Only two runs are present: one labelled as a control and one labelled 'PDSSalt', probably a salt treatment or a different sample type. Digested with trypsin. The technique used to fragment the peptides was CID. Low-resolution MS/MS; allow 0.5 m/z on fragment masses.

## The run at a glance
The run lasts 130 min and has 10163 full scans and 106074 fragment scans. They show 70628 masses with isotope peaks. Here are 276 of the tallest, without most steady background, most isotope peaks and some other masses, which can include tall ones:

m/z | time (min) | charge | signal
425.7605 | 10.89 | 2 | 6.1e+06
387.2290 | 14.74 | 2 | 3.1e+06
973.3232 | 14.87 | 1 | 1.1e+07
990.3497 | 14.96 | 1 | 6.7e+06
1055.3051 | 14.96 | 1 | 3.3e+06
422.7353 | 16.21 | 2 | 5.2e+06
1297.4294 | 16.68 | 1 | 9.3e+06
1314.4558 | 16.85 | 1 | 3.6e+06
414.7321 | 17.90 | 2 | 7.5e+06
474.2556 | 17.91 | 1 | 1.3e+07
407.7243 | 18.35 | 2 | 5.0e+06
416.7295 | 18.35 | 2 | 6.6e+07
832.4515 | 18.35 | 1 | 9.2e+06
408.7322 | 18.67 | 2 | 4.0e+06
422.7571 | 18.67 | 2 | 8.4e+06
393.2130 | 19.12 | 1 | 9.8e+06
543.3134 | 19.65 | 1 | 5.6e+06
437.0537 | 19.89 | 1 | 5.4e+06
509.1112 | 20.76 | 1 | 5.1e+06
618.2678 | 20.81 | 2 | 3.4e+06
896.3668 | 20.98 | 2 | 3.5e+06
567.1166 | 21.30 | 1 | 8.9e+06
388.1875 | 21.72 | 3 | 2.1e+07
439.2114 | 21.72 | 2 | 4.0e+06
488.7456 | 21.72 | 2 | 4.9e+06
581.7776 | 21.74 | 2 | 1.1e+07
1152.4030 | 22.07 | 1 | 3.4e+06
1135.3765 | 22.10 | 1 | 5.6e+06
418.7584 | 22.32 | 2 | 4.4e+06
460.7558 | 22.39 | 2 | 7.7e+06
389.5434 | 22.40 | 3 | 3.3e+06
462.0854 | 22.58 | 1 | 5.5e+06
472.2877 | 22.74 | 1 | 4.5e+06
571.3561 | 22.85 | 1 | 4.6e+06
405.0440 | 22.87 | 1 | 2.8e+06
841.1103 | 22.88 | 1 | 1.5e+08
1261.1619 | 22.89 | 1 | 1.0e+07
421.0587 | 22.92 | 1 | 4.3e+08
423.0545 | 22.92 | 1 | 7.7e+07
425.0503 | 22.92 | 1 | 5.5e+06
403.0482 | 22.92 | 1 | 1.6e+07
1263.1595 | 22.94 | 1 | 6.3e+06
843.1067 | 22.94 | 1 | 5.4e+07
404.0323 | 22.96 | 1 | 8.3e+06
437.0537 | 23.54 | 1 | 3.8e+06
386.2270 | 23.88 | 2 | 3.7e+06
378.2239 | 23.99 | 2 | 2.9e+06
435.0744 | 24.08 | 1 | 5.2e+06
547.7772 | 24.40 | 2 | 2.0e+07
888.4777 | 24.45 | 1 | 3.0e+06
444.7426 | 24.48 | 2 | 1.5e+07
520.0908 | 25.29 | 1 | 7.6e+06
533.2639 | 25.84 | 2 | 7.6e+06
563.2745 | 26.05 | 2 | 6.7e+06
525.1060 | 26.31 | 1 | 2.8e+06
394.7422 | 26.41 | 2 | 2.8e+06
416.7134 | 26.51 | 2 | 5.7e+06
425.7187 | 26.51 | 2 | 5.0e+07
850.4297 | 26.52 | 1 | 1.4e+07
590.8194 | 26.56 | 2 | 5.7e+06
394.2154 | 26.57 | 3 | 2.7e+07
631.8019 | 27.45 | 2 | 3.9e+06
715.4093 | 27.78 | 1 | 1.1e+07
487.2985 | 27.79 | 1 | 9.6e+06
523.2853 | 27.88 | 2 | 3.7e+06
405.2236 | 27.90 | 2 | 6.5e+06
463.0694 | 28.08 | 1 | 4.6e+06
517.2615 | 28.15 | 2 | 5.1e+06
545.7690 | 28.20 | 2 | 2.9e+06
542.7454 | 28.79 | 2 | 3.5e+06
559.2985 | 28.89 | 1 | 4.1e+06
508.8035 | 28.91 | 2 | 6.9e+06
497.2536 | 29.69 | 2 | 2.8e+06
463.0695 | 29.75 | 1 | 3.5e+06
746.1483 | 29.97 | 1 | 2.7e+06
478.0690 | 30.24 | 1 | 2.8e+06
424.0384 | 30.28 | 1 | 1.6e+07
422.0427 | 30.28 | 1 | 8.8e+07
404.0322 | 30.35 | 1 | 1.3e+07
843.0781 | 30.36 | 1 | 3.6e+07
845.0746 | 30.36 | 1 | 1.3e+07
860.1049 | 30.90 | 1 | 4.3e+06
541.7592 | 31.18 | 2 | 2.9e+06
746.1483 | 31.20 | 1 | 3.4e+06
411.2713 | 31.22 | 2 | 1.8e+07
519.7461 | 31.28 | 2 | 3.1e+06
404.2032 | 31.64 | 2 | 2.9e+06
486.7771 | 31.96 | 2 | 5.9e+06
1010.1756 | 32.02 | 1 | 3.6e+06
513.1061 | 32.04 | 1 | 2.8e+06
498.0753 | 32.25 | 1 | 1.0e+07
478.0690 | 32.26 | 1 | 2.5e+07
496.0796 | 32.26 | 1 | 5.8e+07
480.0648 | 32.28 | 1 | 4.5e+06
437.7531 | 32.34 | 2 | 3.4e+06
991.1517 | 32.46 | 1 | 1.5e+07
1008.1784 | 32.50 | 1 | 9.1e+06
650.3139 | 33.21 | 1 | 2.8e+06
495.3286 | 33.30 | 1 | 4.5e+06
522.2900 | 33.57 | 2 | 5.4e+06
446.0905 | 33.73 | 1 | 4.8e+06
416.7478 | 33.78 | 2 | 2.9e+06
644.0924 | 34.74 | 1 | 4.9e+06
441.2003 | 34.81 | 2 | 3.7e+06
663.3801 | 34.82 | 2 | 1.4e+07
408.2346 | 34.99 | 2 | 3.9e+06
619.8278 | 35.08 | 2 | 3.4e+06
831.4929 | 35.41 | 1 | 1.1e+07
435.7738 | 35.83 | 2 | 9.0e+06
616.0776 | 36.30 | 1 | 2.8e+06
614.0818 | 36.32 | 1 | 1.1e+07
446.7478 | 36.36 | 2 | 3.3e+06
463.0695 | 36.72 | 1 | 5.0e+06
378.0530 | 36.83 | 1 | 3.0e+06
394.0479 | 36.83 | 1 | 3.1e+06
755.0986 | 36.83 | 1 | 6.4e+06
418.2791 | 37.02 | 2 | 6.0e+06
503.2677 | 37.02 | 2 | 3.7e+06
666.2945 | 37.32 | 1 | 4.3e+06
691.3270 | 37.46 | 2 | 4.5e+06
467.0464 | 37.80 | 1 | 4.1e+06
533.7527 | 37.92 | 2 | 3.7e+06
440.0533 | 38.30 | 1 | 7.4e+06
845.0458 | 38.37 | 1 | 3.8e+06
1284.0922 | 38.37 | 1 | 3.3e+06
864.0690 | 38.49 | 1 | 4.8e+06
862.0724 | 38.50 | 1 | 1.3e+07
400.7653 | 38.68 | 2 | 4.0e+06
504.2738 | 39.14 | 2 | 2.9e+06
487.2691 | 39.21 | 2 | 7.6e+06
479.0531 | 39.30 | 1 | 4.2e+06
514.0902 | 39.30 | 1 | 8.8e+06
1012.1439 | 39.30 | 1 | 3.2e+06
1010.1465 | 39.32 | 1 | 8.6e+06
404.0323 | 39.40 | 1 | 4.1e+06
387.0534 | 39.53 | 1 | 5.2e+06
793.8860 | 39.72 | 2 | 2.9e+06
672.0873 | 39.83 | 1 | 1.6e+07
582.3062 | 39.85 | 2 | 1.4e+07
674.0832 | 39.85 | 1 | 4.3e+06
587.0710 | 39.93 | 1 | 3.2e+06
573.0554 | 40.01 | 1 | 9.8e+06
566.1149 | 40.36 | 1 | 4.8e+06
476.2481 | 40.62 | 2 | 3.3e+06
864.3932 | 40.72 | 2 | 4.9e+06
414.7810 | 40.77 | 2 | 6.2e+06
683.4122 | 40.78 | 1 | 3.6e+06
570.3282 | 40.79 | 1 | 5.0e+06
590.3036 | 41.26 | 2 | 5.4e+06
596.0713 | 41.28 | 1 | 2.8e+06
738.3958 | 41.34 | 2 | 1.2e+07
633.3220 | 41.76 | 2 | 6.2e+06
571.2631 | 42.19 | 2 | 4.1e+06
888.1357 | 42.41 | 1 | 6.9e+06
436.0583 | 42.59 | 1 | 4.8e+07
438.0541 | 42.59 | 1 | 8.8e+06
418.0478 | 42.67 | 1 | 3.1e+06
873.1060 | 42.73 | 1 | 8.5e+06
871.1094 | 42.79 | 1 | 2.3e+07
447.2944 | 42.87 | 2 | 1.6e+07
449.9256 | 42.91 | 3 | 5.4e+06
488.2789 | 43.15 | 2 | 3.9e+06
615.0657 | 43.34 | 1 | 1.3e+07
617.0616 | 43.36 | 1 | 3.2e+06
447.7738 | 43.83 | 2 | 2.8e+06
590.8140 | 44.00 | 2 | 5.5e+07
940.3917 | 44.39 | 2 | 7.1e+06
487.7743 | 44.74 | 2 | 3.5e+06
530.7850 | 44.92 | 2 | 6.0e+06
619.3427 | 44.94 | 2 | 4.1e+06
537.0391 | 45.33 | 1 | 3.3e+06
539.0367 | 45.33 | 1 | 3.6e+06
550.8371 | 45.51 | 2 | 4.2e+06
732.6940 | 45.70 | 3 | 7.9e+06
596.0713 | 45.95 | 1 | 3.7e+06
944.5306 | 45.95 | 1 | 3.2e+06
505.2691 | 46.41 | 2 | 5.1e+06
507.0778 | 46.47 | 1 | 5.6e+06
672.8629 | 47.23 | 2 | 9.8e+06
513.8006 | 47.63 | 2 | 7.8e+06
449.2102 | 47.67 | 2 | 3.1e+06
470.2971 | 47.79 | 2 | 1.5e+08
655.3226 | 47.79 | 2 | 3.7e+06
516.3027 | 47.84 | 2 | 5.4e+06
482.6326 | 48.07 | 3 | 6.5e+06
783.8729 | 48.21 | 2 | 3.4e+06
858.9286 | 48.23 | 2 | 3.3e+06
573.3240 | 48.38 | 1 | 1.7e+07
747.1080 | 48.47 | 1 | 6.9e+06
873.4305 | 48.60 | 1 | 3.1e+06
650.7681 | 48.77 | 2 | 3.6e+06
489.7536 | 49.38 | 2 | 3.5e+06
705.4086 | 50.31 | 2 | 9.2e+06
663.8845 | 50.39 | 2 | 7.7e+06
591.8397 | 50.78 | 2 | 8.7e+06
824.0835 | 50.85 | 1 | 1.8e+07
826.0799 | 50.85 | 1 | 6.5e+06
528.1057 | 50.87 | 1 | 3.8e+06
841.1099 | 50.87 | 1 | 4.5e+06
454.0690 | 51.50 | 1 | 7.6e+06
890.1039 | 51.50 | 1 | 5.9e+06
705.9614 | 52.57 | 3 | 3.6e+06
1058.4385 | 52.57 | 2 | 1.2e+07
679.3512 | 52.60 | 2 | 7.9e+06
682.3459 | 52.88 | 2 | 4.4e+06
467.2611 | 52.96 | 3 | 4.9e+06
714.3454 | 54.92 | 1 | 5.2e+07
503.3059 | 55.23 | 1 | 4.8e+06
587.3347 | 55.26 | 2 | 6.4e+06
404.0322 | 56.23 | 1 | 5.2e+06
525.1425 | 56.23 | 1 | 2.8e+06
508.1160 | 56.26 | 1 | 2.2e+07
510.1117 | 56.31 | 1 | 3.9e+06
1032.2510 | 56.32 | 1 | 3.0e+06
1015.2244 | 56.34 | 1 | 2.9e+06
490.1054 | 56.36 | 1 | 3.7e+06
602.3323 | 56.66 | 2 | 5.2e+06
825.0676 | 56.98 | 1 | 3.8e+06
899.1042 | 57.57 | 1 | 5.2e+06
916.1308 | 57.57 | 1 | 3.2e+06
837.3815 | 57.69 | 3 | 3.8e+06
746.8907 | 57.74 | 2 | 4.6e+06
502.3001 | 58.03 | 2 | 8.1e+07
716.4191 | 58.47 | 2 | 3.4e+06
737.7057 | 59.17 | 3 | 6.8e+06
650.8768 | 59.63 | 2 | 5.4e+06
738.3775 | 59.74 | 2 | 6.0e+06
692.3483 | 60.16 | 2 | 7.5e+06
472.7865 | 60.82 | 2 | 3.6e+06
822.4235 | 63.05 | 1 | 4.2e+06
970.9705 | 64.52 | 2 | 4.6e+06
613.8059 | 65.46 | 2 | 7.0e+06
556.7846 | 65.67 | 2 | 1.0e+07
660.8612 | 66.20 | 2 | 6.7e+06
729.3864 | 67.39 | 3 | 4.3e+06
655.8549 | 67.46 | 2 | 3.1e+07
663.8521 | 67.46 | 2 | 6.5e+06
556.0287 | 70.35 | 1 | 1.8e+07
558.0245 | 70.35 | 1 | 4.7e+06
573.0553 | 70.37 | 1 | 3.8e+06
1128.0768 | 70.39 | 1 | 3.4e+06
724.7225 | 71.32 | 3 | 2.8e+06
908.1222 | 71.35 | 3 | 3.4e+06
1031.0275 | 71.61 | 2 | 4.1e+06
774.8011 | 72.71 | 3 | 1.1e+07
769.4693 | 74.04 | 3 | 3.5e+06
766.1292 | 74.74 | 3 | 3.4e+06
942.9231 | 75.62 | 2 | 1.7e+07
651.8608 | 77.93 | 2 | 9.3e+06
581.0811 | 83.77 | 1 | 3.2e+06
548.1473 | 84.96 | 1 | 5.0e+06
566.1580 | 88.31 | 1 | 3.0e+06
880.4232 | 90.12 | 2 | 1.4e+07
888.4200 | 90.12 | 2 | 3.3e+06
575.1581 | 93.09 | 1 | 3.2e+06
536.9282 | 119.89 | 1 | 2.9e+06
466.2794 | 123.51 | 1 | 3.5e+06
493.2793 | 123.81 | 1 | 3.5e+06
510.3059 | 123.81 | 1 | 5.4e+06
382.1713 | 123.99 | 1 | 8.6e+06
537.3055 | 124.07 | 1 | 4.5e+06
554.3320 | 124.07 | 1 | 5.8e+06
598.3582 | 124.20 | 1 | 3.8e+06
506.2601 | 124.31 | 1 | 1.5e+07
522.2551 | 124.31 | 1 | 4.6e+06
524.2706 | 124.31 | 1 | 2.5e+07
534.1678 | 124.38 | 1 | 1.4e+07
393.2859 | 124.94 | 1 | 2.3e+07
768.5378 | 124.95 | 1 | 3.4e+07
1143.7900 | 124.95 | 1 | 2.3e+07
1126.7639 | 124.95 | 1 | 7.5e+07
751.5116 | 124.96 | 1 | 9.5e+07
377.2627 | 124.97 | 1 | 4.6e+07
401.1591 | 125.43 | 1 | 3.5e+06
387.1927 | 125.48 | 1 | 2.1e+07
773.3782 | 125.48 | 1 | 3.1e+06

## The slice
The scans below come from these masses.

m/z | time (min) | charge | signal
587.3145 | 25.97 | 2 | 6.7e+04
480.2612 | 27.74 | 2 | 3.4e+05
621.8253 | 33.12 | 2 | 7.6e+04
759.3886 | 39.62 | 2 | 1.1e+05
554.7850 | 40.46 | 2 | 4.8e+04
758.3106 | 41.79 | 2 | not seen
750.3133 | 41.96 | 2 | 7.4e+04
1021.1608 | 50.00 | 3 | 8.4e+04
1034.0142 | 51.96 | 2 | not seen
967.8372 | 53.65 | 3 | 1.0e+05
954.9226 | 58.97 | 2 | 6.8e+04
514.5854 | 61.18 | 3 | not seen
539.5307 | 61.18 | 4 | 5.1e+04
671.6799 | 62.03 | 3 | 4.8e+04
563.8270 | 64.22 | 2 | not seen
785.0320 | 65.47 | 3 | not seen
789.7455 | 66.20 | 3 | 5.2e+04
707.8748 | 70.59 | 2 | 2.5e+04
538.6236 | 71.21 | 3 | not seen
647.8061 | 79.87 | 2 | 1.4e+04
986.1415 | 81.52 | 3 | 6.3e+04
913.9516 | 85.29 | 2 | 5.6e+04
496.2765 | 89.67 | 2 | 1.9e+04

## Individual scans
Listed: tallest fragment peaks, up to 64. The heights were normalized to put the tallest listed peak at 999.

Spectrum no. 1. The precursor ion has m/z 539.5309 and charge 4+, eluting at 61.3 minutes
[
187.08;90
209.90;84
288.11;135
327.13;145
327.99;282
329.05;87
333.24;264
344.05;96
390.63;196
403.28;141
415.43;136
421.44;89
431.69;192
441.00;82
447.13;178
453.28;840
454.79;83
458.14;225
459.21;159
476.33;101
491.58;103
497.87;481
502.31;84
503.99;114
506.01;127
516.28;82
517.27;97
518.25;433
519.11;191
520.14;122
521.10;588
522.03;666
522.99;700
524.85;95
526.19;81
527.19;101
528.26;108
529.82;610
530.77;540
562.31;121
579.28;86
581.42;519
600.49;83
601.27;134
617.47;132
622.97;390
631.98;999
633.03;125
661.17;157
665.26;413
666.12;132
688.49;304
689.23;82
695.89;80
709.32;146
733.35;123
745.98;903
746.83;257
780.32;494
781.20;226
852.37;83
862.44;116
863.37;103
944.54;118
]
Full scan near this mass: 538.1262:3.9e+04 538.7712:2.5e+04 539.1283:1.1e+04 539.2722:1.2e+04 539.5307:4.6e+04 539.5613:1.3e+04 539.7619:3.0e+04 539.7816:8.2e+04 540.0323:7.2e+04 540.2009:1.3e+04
Call: AHGEETVKVPITLDFDDIR
Est. probability: 99%
Fragment matches: 631.98 = b_12^2+ | 745.98 = b_14^2+ | 581.42 = b_11^2+ | 780.32 = y_6 | 497.87 = b_14^3+ or y_8^2+ | 518.25 = y_4 | 665.26 = y_5 | 622.97 = b_12-18^2+ | 688.49 = b_13^2+ | 781.20 = y_6 13C | 519.11 = y_4 13C | 403.28 = y_3 | 288.11 = y_2 | 666.12 = y_5 13C | 476.33 = b_9^2+ | 524.85 = b_10^2+ | 852.37 = b_8

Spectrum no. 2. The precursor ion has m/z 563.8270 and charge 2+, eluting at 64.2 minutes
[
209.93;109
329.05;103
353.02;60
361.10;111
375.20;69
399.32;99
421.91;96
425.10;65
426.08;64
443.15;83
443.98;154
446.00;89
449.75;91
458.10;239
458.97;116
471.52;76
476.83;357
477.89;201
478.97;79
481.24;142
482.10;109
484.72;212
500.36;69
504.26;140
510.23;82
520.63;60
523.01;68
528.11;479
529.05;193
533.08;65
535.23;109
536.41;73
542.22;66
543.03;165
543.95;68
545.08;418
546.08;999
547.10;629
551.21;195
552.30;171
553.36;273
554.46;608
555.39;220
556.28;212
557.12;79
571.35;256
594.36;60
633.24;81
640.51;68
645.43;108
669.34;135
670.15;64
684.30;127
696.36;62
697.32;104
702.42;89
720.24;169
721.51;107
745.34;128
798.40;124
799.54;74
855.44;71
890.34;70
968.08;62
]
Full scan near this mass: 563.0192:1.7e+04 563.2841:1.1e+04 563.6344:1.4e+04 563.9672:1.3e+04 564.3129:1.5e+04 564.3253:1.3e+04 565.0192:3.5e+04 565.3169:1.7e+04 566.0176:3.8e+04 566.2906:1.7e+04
Call: DLTLIIEPGR
Est. probability: 99%
Fragment matches: 554.46 = precursor-18^2+ | 571.35 = y_5 | 458.10 = y_4 | 669.34 = b_6 | 684.30 = y_6 | 798.40 = b_7 | 329.05 = y_3 | 399.32 = y_7^2+ | 449.75 = y_8^2+ | 443.15 = b_4 | 799.54 = b_7 13C | 425.10 = b_4-18 | 670.15 = b_6 13C

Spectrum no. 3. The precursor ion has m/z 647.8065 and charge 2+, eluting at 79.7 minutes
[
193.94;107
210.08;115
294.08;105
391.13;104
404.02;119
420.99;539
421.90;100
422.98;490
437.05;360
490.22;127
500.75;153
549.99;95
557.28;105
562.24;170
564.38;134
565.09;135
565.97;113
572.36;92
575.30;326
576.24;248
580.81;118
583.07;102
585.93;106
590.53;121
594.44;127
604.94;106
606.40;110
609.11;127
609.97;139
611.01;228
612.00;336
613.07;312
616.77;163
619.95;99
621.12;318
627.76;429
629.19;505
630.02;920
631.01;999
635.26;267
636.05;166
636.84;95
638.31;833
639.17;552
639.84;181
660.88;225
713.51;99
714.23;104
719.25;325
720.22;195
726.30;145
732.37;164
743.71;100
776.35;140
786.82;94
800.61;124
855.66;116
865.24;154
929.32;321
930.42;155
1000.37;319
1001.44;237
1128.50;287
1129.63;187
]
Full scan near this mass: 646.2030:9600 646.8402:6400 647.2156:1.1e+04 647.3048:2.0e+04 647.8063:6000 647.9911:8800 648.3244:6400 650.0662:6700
Call: no reliable match

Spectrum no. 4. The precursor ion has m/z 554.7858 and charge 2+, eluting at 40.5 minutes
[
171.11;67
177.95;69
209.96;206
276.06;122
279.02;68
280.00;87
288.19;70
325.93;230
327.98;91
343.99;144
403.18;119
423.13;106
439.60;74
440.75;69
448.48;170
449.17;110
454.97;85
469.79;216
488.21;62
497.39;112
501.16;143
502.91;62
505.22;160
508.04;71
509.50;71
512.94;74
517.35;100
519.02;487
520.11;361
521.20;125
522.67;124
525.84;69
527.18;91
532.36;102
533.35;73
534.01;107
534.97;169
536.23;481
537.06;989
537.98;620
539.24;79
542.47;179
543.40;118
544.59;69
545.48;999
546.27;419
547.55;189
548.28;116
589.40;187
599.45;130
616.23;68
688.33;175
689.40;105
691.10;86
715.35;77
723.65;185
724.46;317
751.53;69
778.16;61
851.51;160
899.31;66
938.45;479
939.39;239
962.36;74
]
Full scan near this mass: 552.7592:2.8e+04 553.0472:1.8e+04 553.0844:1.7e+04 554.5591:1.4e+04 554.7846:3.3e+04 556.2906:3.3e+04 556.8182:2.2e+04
Call: AVSYVDADLR
Est. probability: 85%
Lower-ranked matches: something unlisted 15%
Fragment matches: 545.48 = precursor-18^2+ | 519.02 = y_9^2+ | 938.45 = y_8 | 939.39 = y_8 13C | 469.79 = y_8^2+ | 589.40 = y_5 | 688.33 = y_6 or b_7-18 | 851.51 = y_7 | 403.18 = y_3 or b_4-18 | 288.19 = y_2 | 171.11 = b_2

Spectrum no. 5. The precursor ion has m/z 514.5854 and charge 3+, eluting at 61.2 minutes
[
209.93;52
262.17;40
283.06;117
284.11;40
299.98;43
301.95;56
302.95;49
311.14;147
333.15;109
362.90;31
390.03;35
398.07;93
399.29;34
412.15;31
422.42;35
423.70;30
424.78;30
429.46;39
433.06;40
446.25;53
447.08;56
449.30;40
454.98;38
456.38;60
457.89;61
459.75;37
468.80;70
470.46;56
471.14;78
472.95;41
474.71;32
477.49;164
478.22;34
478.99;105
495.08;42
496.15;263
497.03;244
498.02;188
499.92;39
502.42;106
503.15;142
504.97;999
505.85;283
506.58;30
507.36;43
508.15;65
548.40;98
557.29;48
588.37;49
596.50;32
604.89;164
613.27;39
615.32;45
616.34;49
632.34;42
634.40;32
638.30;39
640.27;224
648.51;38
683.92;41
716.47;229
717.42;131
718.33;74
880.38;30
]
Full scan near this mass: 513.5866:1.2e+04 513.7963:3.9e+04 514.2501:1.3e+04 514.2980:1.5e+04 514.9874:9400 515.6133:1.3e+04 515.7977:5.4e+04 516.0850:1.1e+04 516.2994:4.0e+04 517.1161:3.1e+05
Call: DEAYFAANAAALASR isolated at M+1
Est. probability: 90%
Fragment matches: 477.49 = b_9^2+ | 333.15 = y_3 | 478.99 = b_4 | 548.40 = b_11^2+ | 446.25 = y_4 | 588.37 = y_6 | 262.17 = y_2

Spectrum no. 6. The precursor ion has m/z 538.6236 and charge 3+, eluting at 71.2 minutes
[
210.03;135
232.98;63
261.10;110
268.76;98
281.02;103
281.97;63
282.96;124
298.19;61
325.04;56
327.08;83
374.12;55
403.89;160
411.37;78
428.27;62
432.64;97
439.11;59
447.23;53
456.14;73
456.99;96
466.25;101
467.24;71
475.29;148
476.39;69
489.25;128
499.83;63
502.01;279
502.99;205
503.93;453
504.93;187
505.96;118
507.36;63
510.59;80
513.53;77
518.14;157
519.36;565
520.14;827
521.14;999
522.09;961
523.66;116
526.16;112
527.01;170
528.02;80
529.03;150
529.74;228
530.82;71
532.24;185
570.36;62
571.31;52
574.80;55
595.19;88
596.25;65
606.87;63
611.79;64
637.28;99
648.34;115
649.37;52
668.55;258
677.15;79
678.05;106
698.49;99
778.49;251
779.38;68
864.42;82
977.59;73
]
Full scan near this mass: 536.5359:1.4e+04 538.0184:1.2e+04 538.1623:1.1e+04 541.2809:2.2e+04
Call: LFLTPYELTPTYR
Est. probability: 99%
Fragment matches: 668.55 = y_11-18^2+ | 475.29 = b_4 | 489.25 = b_8^2+ | 261.10 = b_2 | 637.28 = y_5 | 268.76 = y_4^2+ | 432.64 = b_7^2+ | 864.42 = b_7 | 977.59 = b_8 | 570.36 = y_9^2+ | 439.11 = y_3 | 374.12 = b_3

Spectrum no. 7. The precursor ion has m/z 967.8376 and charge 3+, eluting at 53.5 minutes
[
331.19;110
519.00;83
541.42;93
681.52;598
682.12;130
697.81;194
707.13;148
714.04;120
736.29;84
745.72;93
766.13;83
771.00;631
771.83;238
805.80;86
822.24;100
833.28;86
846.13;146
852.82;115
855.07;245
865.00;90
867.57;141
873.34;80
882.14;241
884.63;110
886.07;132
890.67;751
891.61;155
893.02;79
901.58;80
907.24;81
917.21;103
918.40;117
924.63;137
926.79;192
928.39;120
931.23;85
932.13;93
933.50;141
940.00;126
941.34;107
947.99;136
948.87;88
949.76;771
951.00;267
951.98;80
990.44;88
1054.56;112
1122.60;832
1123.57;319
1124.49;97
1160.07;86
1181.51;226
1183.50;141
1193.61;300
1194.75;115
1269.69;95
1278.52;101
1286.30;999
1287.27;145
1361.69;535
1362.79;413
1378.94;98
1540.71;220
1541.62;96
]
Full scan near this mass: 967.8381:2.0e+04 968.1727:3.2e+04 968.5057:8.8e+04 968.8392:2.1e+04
Call: NPDEKPIFIETQQPAAPVQQEPIPSK
Est. probability: 90%
Fragment matches: 1286.30 = b_23^2+ | 1122.60 = y_10 | 890.67 = b_16^2+ | 771.00 = b_13^2+ | 681.52 = y_13^2+ | 1361.69 = y_13 | 1362.79 = y_13 13C | 1123.57 = y_10 13C | 1193.61 = y_11 | 855.07 = b_15^2+ | 1181.51 = b_21^2+ | 1540.71 = b_13 | 846.13 = b_15-18^2+ | 1183.50 = b_10 | 924.63 = y_17^2+ | 1194.75 = y_11 13C | 1054.56 = b_9 or y_19^2+ | 331.19 = y_3 | 941.34 = b_8 | 1541.62 = b_13 13C | 541.42 = y_5 | 745.72 = y_14^2+ | 1160.07 = y_21^2+

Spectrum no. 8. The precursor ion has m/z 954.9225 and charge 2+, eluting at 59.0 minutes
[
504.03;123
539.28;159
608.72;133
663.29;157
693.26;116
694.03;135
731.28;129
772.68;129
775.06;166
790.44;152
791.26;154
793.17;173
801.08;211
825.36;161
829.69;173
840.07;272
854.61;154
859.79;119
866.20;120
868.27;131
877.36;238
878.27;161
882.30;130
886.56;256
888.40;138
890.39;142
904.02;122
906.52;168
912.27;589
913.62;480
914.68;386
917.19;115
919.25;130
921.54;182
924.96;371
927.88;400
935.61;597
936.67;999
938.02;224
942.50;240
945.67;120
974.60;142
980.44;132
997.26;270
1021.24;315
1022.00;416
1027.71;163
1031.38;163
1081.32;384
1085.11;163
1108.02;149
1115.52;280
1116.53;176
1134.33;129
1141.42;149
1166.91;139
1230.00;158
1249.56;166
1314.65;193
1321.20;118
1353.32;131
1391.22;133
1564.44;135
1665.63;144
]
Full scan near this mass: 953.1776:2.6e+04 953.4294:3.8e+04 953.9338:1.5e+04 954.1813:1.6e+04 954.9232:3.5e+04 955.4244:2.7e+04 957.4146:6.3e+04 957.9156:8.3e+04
Call: GLFYDTANDPEGGYYAR
Est. probability: 60%
Lower-ranked matches: something unlisted 40%
Fragment matches: 912.27 = y_8 | 997.26 = b_9 | 1141.42 = y_10 | 980.44 = b_9-17 | 882.30 = b_8

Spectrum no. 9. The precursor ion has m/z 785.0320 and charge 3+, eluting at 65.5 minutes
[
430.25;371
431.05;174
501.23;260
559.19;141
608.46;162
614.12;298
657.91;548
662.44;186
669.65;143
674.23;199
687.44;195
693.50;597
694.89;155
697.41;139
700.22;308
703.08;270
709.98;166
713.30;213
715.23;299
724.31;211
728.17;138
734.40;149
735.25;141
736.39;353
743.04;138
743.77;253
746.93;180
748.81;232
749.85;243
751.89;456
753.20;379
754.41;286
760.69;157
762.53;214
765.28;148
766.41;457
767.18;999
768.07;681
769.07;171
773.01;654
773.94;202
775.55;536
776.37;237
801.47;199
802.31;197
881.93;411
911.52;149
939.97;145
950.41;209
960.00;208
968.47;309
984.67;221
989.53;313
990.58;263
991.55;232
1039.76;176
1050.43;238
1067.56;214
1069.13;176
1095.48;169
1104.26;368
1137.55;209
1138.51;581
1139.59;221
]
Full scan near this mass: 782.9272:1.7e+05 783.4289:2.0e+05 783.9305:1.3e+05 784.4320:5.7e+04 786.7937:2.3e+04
Call: EFDERPYMFVAGSAYDGTGIK
Est. probability: 99%
Fragment matches: 693.50 = b_11^2+ | 1138.51 = y_12 | 657.91 = b_10^2+ | 753.20 = y_7 | 1104.26 = b_20^2+ | 968.47 = y_10 or b_17^2+ | 1050.43 = b_8-18 | 1139.59 = y_12 13C | 608.46 = b_9^2+ | 911.52 = y_9 | 765.28 = b_13^2+ | 939.97 = b_16^2+

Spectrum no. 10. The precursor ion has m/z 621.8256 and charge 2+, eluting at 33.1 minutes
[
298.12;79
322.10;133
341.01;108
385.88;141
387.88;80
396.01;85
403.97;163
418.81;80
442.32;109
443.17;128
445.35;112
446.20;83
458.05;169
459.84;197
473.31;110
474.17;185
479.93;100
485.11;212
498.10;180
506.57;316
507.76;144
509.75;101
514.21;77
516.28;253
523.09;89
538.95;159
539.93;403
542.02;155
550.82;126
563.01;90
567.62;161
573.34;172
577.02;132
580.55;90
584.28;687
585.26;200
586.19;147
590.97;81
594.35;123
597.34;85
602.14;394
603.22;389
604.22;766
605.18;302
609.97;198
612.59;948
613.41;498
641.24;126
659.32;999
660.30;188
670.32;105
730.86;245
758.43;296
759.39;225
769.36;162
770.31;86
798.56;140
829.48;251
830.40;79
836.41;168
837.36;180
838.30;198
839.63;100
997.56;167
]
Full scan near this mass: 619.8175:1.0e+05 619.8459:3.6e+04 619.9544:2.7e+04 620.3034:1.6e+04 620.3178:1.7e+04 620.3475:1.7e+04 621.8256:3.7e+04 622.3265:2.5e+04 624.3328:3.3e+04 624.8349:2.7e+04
Call: AAAEAAVGQDLAR
Est. probability: 99%
Fragment matches: 659.32 = y_6 | 612.59 = precursor-18^2+ | 584.28 = b_7 | 602.14 = y_5 | 758.43 = y_7 | 829.48 = y_8 | 485.11 = b_6 | 585.26 = b_7 13C | 660.30 = y_6 13C | 474.17 = y_4 | 997.56 = b_11 | 769.36 = b_9 | 641.24 = b_8 | 550.82 = y_11^2+ | 770.31 = b_9 13C | 396.01 = b_5-18 | 830.40 = y_8 13C

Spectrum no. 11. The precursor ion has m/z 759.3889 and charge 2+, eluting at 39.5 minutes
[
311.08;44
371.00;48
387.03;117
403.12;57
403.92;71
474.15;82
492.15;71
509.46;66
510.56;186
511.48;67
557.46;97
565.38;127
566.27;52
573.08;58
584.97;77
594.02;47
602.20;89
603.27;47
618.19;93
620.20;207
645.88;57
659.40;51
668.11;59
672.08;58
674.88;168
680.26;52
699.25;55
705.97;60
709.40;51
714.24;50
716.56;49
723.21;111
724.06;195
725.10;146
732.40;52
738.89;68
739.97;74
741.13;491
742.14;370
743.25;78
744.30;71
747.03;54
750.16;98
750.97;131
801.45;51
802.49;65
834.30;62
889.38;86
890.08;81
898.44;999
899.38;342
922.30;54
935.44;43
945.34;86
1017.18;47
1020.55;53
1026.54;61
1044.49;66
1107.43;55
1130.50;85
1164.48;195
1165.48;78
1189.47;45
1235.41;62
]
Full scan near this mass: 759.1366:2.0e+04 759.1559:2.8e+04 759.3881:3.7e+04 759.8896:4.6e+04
Call: LSQYQPGGNVGEIR
Est. probability: 99%
Fragment matches: 898.44 = y_9 | 899.38 = y_9 13C | 620.20 = b_5 | 750.16 = precursor-18^2+ | 602.20 = b_5-18 | 945.34 = b_9 | 474.15 = y_4 or b_4-18 | 492.15 = b_4 | 1044.49 = b_10 | 573.08 = y_5 | 699.25 = b_6-18 | 801.45 = y_8 | 659.40 = y_12^2+ | 1189.47 = y_11 | 311.08 = b_3-18

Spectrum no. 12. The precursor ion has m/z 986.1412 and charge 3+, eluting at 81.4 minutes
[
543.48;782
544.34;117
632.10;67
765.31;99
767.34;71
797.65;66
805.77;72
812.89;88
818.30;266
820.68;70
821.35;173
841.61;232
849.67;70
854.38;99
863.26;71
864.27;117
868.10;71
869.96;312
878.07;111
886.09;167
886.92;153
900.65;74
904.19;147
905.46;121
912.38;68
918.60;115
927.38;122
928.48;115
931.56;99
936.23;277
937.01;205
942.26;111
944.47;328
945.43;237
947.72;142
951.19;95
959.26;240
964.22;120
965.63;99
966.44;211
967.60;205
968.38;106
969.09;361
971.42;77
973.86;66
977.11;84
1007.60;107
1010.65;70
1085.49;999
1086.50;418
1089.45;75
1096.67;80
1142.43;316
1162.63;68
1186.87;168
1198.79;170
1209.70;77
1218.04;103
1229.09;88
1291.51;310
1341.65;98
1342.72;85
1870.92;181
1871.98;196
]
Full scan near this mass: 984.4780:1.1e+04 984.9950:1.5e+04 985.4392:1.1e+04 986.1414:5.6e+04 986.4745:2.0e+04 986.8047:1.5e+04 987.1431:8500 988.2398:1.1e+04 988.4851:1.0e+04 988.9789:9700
Call: NLFYLGAYQSAINNSDVPGLDADAAAER isolated at M+1
Est. probability: 85%
Lower-ranked matches: something unlisted 15%
Fragment matches: 1085.49 = y_11 | 543.48 = y_11^2+ | 1086.50 = y_11 13C | 1291.51 = y_25^2+ or b_25^2+ | 936.23 = b_17^2+ | 818.30 = y_8 | 1871.98 = b_17 13C | 1870.92 = b_17 | 864.27 = y_17^2+ | 942.26 = b_8 | 1007.60 = y_20^2+ | 931.56 = y_9 | 1341.65 = b_12 | 1342.72 = b_12 13C | 1209.70 = y_24^2+ | 971.42 = y_10-17 | 1089.45 = y_21^2+ | 1162.63 = b_22^2+ | 632.10 = y_6

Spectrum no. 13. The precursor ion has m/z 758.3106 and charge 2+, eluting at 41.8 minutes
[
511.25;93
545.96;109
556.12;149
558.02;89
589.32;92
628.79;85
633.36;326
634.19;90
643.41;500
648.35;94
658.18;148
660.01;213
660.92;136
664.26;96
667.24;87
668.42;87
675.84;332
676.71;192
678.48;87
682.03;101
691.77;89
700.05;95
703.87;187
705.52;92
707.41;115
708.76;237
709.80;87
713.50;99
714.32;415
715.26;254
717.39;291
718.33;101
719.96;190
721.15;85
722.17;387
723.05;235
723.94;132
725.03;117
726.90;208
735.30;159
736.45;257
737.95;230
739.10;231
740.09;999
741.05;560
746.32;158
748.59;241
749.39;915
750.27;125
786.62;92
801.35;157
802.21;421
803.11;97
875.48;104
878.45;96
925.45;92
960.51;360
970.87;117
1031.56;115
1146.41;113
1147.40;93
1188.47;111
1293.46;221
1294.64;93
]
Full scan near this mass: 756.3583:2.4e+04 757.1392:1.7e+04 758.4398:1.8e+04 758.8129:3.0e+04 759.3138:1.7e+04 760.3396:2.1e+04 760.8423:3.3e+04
Call: VVEKEESDDDM[Oxidation]GF
Est. probability: 99%
Fragment matches: 749.39 = precursor-18^2+ | 802.21 = y_7 | 714.32 = b_6 | 675.84 = b_12^2+ | 708.76 = y_12^2+ | 1293.46 = b_11 | 801.35 = b_7 | 1031.56 = b_9 | 1146.41 = b_10 | 1188.47 = y_10 | 803.11 = y_7 13C | 1147.40 = b_10 13C | 1294.64 = b_11 13C

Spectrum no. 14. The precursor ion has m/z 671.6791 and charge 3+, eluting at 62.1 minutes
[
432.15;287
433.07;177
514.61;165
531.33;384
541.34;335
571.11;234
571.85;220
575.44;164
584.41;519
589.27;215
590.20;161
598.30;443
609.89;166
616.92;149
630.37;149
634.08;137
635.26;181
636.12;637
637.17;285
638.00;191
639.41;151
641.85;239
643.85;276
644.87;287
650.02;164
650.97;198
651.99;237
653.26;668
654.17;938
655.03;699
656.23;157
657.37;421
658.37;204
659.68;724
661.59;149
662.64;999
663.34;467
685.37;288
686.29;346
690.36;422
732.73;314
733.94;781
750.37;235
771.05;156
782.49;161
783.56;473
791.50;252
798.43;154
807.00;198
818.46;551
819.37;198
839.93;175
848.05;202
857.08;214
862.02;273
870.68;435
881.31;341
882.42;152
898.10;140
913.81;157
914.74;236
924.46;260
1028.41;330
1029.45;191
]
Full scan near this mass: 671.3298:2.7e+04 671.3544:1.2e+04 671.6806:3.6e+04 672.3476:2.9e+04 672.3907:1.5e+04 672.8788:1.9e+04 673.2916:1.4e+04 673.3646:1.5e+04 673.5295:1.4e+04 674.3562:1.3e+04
Call: LC[Carbamidomethyl]QAIHDM[Oxidation]PISSLVIGSR
Est. probability: 98%
Fragment matches: 818.46 = y_8 | 598.30 = b_10^2+ | 870.68 = y_16^2+ | 531.33 = y_5 | 1028.41 = y_10 | 685.37 = b_12^2+ | 432.15 = y_4 | 791.50 = b_14^2+ | 641.85 = b_11^2+ | 848.05 = b_15^2+ | 819.37 = y_8 13C | 1029.45 = y_10 13C | 771.05 = y_14^2+

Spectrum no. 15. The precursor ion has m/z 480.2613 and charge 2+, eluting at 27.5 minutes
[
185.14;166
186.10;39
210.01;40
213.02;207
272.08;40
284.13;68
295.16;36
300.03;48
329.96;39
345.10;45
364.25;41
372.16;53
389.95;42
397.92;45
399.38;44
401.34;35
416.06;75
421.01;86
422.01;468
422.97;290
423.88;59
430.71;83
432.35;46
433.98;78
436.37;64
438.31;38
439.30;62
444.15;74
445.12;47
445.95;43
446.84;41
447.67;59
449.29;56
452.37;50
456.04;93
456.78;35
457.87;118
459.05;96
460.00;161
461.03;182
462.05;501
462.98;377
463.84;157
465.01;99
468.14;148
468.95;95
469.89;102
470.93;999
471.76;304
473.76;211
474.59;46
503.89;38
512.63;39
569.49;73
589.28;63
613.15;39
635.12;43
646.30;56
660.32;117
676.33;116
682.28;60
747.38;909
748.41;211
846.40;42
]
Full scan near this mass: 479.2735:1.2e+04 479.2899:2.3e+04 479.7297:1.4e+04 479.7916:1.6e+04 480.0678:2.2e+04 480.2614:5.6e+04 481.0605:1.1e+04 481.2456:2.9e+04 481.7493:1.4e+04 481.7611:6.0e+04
Call: IVASEDIGR
Est. probability: 99%
Fragment matches: 470.93 = precursor-18^2+ | 747.38 = y_7 | 748.41 = y_7 13C | 213.02 = b_2 | 185.14 = a_2 | 460.00 = y_4 | 676.33 = y_6 | 284.13 = b_3 | 589.28 = y_5 | 345.10 = y_3 | 846.40 = y_8

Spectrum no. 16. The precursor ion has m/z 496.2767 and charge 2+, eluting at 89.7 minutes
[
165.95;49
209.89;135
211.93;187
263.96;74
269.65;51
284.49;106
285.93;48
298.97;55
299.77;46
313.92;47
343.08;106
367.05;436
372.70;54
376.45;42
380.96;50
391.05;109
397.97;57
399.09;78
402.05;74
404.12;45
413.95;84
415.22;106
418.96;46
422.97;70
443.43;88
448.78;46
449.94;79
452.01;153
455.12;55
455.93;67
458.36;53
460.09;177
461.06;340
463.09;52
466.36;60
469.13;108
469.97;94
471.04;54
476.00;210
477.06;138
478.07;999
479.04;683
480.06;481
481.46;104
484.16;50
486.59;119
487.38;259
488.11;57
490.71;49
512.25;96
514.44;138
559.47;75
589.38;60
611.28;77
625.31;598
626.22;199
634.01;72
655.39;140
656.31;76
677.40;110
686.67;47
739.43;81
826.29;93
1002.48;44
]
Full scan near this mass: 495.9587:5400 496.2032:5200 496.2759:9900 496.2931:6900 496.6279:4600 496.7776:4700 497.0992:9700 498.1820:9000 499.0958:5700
Call: ALVDLINSF
Est. probability: 99%
Fragment matches: 625.31 = b_6 | 367.05 = y_3 | 487.38 = precursor-18^2+ | 626.22 = b_6 13C | 512.25 = b_5 | 826.29 = b_8 | 739.43 = b_7 | 399.09 = b_4 | 463.09 = y_4-17 | 165.95 = y_1

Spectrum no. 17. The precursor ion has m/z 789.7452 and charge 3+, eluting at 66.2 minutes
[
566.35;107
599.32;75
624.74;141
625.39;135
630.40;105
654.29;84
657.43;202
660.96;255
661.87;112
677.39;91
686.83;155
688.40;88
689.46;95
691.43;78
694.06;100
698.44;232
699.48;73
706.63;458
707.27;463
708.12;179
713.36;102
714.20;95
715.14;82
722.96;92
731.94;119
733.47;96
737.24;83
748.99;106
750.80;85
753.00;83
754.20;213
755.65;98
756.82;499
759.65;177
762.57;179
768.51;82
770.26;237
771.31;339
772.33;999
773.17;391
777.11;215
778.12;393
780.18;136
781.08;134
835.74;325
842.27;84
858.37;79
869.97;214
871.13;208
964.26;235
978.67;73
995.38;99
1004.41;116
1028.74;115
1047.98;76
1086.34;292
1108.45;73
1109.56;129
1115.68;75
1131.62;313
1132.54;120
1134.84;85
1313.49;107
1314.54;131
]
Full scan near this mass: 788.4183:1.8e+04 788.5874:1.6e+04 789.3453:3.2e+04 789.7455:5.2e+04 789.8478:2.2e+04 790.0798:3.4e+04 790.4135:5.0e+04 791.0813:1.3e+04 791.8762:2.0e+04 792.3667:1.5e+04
Call: VPDEWAPAEIKPYTPGENLLK
Est. probability: 99%
Fragment matches: 756.82 = y_20^3+ | 835.74 = y_15^2+ | 1131.62 = y_10 | 1086.34 = y_19^2+ | 770.26 = y_7 | 964.26 = y_17^2+ | 698.44 = b_6 | 686.83 = y_12^2+ | 1132.54 = y_10 13C | 1028.74 = y_18^2+ | 566.35 = y_10^2+ | 748.99 = b_13^2+ | 630.40 = y_11^2+ | 995.38 = b_9 | 1134.84 = y_20^2+ | 699.48 = b_6 13C | 1108.45 = b_10

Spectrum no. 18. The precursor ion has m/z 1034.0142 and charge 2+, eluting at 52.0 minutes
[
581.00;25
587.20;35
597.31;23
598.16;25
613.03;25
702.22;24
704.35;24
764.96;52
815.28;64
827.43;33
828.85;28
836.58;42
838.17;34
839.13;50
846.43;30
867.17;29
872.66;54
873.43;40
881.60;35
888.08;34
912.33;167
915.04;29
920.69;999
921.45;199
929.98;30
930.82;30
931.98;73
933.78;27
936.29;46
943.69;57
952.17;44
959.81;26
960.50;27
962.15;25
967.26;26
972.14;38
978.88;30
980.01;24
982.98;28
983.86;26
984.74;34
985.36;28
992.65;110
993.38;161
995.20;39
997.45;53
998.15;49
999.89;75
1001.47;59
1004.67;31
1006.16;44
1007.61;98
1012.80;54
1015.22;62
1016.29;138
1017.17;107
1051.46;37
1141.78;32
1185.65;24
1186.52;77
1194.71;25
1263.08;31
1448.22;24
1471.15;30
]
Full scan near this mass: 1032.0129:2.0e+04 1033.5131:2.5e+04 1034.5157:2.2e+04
Call: ILPNGTGEVNQAGIDYYNK isolated at M+1
Est. probability: 99%
Fragment matches: 920.69 = y_17^2+ | 943.69 = y_8 | 872.66 = y_7 | 881.60 = b_9 | 1194.71 = b_12 | 1185.65 = y_10

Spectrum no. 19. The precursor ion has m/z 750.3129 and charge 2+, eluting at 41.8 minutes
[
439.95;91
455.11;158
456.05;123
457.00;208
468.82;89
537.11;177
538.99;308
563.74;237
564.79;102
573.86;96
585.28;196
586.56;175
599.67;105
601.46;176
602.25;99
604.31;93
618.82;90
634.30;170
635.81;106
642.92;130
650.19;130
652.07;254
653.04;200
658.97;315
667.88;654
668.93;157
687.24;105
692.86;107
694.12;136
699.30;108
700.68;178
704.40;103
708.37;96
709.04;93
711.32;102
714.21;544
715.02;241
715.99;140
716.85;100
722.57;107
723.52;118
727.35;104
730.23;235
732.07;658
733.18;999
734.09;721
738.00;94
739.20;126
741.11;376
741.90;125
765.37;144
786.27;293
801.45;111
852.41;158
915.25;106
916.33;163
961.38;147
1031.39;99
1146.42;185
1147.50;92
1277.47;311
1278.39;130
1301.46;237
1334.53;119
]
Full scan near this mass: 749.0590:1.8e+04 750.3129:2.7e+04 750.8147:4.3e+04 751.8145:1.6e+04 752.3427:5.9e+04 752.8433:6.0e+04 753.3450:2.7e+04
Relative to scan 13, the neutral mass is about 16.00 Da lighter. The peaks in common include that scan's b_6, b_7, b_9 and b_10. Shifted by that mass, divided by the ion's charge: that scan's b_11 to 1277.47, b_12^2+ to 667.88, y_7 to 786.27.
Call: VVEKEESDDDMGF
Est. probability: 99%
Fragment matches: 667.88 = b_12^2+ | 714.21 = b_6 | 741.11 = precursor-18^2+ | 1277.47 = b_11 | 786.27 = y_7 | 715.02 = b_6 13C | 1301.46 = y_11 | 585.28 = b_5 | 1146.42 = b_10 | 916.33 = b_8 | 1278.39 = b_11 13C | 1334.53 = b_12 | 801.45 = b_7 | 699.30 = y_6 | 915.25 = y_8 | 1031.39 = b_9 | 1147.50 = b_10 13C

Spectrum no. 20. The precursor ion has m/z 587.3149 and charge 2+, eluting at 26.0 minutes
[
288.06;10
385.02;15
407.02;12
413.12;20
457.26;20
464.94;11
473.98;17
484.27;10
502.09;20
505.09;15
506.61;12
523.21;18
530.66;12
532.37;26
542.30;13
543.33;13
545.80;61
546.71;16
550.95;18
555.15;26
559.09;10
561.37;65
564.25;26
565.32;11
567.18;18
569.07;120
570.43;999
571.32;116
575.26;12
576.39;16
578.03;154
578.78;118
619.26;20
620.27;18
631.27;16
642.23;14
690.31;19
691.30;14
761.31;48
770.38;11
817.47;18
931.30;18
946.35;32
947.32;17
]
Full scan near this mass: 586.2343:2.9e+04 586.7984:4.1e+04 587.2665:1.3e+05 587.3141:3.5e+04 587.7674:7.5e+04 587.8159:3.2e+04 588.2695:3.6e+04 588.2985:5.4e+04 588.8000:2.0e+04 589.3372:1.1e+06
Call: LEAVAASGASAAR
Est. probability: 99%
Fragment matches: 578.03 = precursor-18^2+ | 761.31 = y_9 | 532.37 = y_6 | 555.15 = b_6 | 413.12 = b_4

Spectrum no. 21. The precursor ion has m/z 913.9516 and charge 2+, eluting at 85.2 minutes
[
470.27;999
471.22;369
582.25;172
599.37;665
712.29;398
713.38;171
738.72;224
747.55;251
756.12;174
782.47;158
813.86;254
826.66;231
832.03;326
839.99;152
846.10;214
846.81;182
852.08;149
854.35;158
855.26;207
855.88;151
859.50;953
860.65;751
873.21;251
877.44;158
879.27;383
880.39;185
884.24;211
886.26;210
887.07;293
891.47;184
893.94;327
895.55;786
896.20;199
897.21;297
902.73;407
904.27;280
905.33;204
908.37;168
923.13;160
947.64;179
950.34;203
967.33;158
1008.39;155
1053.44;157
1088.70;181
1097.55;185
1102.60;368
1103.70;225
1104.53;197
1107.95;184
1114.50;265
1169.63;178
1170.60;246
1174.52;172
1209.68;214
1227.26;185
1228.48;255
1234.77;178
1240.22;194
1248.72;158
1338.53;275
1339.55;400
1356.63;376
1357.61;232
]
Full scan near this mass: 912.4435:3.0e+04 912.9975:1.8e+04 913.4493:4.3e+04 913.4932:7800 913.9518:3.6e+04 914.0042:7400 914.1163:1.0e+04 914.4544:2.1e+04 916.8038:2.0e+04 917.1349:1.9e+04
Call: SIDYNMGWFLEPVVR isolated at M+1
Est. probability: 99%
Fragment matches: 470.27 = y_4 | 859.50 = y_7 | 599.37 = y_5 | 1339.55 = b_11-17 | 712.29 = y_6 | 1356.63 = b_11 | 471.22 = y_4 13C | 1102.60 = y_9 | 1338.53 = b_11-18 | 1114.50 = b_9 | 1357.61 = b_11 13C | 1103.70 = y_9 13C | 950.34 = b_8-17 | 756.12 = y_12^2+ | 713.38 = y_6 13C | 967.33 = b_8

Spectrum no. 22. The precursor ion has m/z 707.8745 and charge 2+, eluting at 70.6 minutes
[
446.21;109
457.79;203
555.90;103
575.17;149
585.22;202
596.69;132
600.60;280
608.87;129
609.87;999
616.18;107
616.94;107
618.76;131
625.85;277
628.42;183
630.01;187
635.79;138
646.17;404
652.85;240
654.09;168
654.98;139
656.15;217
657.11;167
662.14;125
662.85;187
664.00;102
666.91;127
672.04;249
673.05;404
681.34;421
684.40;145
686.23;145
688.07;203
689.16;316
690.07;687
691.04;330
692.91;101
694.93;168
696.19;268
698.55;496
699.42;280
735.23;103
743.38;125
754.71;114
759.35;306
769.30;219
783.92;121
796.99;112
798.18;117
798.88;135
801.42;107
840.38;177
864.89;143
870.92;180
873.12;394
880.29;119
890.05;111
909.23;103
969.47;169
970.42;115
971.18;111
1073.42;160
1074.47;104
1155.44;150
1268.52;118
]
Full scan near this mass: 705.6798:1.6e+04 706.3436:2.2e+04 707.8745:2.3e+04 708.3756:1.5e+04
Call: DIIDQAIAEGELK
Est. probability: 99%
Fragment matches: 698.55 = precursor-18^2+ | 646.17 = y_6 | 759.35 = y_7 | 769.30 = b_7 | 656.15 = b_6 | 585.22 = b_5 | 840.38 = b_8 | 969.47 = b_9 | 1073.42 = y_10 | 1155.44 = b_11 | 575.17 = y_5 | 1268.52 = b_12 | 970.42 = b_9 13C | 446.21 = y_4 | 1074.47 = y_10 13C

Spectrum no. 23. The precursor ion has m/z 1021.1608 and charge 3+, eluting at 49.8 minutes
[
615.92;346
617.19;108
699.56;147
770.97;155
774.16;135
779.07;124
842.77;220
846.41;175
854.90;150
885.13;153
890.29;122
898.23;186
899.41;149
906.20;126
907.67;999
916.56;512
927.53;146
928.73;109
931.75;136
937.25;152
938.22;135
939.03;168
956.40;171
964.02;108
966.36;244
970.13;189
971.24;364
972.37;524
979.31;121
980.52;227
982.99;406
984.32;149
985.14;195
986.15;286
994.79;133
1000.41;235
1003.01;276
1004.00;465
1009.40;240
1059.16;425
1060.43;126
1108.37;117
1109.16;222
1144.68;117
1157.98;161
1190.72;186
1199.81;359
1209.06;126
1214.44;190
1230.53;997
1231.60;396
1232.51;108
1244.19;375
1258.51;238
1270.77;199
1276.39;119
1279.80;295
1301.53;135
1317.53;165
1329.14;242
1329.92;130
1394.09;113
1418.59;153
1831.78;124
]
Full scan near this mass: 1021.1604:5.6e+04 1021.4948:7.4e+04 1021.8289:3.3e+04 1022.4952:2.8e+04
Call: SATSTVAEVVPQKDTETSPADETAAAVEEK
Est. probability: 90%
Fragment matches: 907.67 = b_18-18^2+ | 1230.53 = y_12 | 916.56 = b_18^2+ | 1059.16 = y_20^2+ | 1231.60 = y_12 13C | 1244.19 = b_25^2+ | 1199.81 = b_24-18^2+ | 615.92 = y_12^2+ | 1279.80 = b_26^2+ | 1329.14 = b_27^2+ | 1258.51 = y_24^2+ | 1000.41 = b_20^2+ | 1270.77 = b_26-18^2+ or a_13 | 846.41 = b_9 | 1317.53 = y_13 | 1157.98 = y_22^2+ | 1418.59 = y_14 | 927.53 = b_10-18 | 1209.06 = b_24^2+ | 1831.78 = b_18 | 1394.09 = b_28^2+ | 928.73 = b_10-18 13C

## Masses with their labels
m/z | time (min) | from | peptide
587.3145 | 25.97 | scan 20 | LEAVAASGASAAR
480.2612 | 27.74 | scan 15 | IVASEDIGR
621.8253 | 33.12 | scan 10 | AAAEAAVGQDLAR
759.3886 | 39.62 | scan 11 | LSQYQPGGNVGEIR
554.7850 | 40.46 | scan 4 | AVSYVDADLR
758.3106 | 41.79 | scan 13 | VVEKEESDDDM[Oxidation]GF
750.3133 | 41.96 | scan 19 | VVEKEESDDDMGF
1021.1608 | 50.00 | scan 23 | SATSTVAEVVPQKDTETSPADETAAAVEEK
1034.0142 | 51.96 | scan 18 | ILPNGTGEVNQAGIDYYNK isolated at M+1
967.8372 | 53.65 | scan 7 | NPDEKPIFIETQQPAAPVQQEPIPSK
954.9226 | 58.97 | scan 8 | GLFYDTANDPEGGYYAR (uncertain)
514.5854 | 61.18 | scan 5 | DEAYFAANAAALASR isolated at M+1
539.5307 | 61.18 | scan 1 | AHGEETVKVPITLDFDDIR
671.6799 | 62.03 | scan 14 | LC[Carbamidomethyl]QAIHDM[Oxidation]PISSLVIGSR
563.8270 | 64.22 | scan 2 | DLTLIIEPGR
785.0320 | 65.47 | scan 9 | EFDERPYMFVAGSAYDGTGIK
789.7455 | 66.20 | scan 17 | VPDEWAPAEIKPYTPGENLLK
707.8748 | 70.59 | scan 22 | DIIDQAIAEGELK
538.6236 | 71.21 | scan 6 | LFLTPYELTPTYR
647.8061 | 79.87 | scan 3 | unknown
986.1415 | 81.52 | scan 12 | NLFYLGAYQSAINNSDVPGLDADAAAER isolated at M+1
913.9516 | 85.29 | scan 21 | SIDYNMGWFLEPVVR isolated at M+1
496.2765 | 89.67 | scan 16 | ALVDLINSF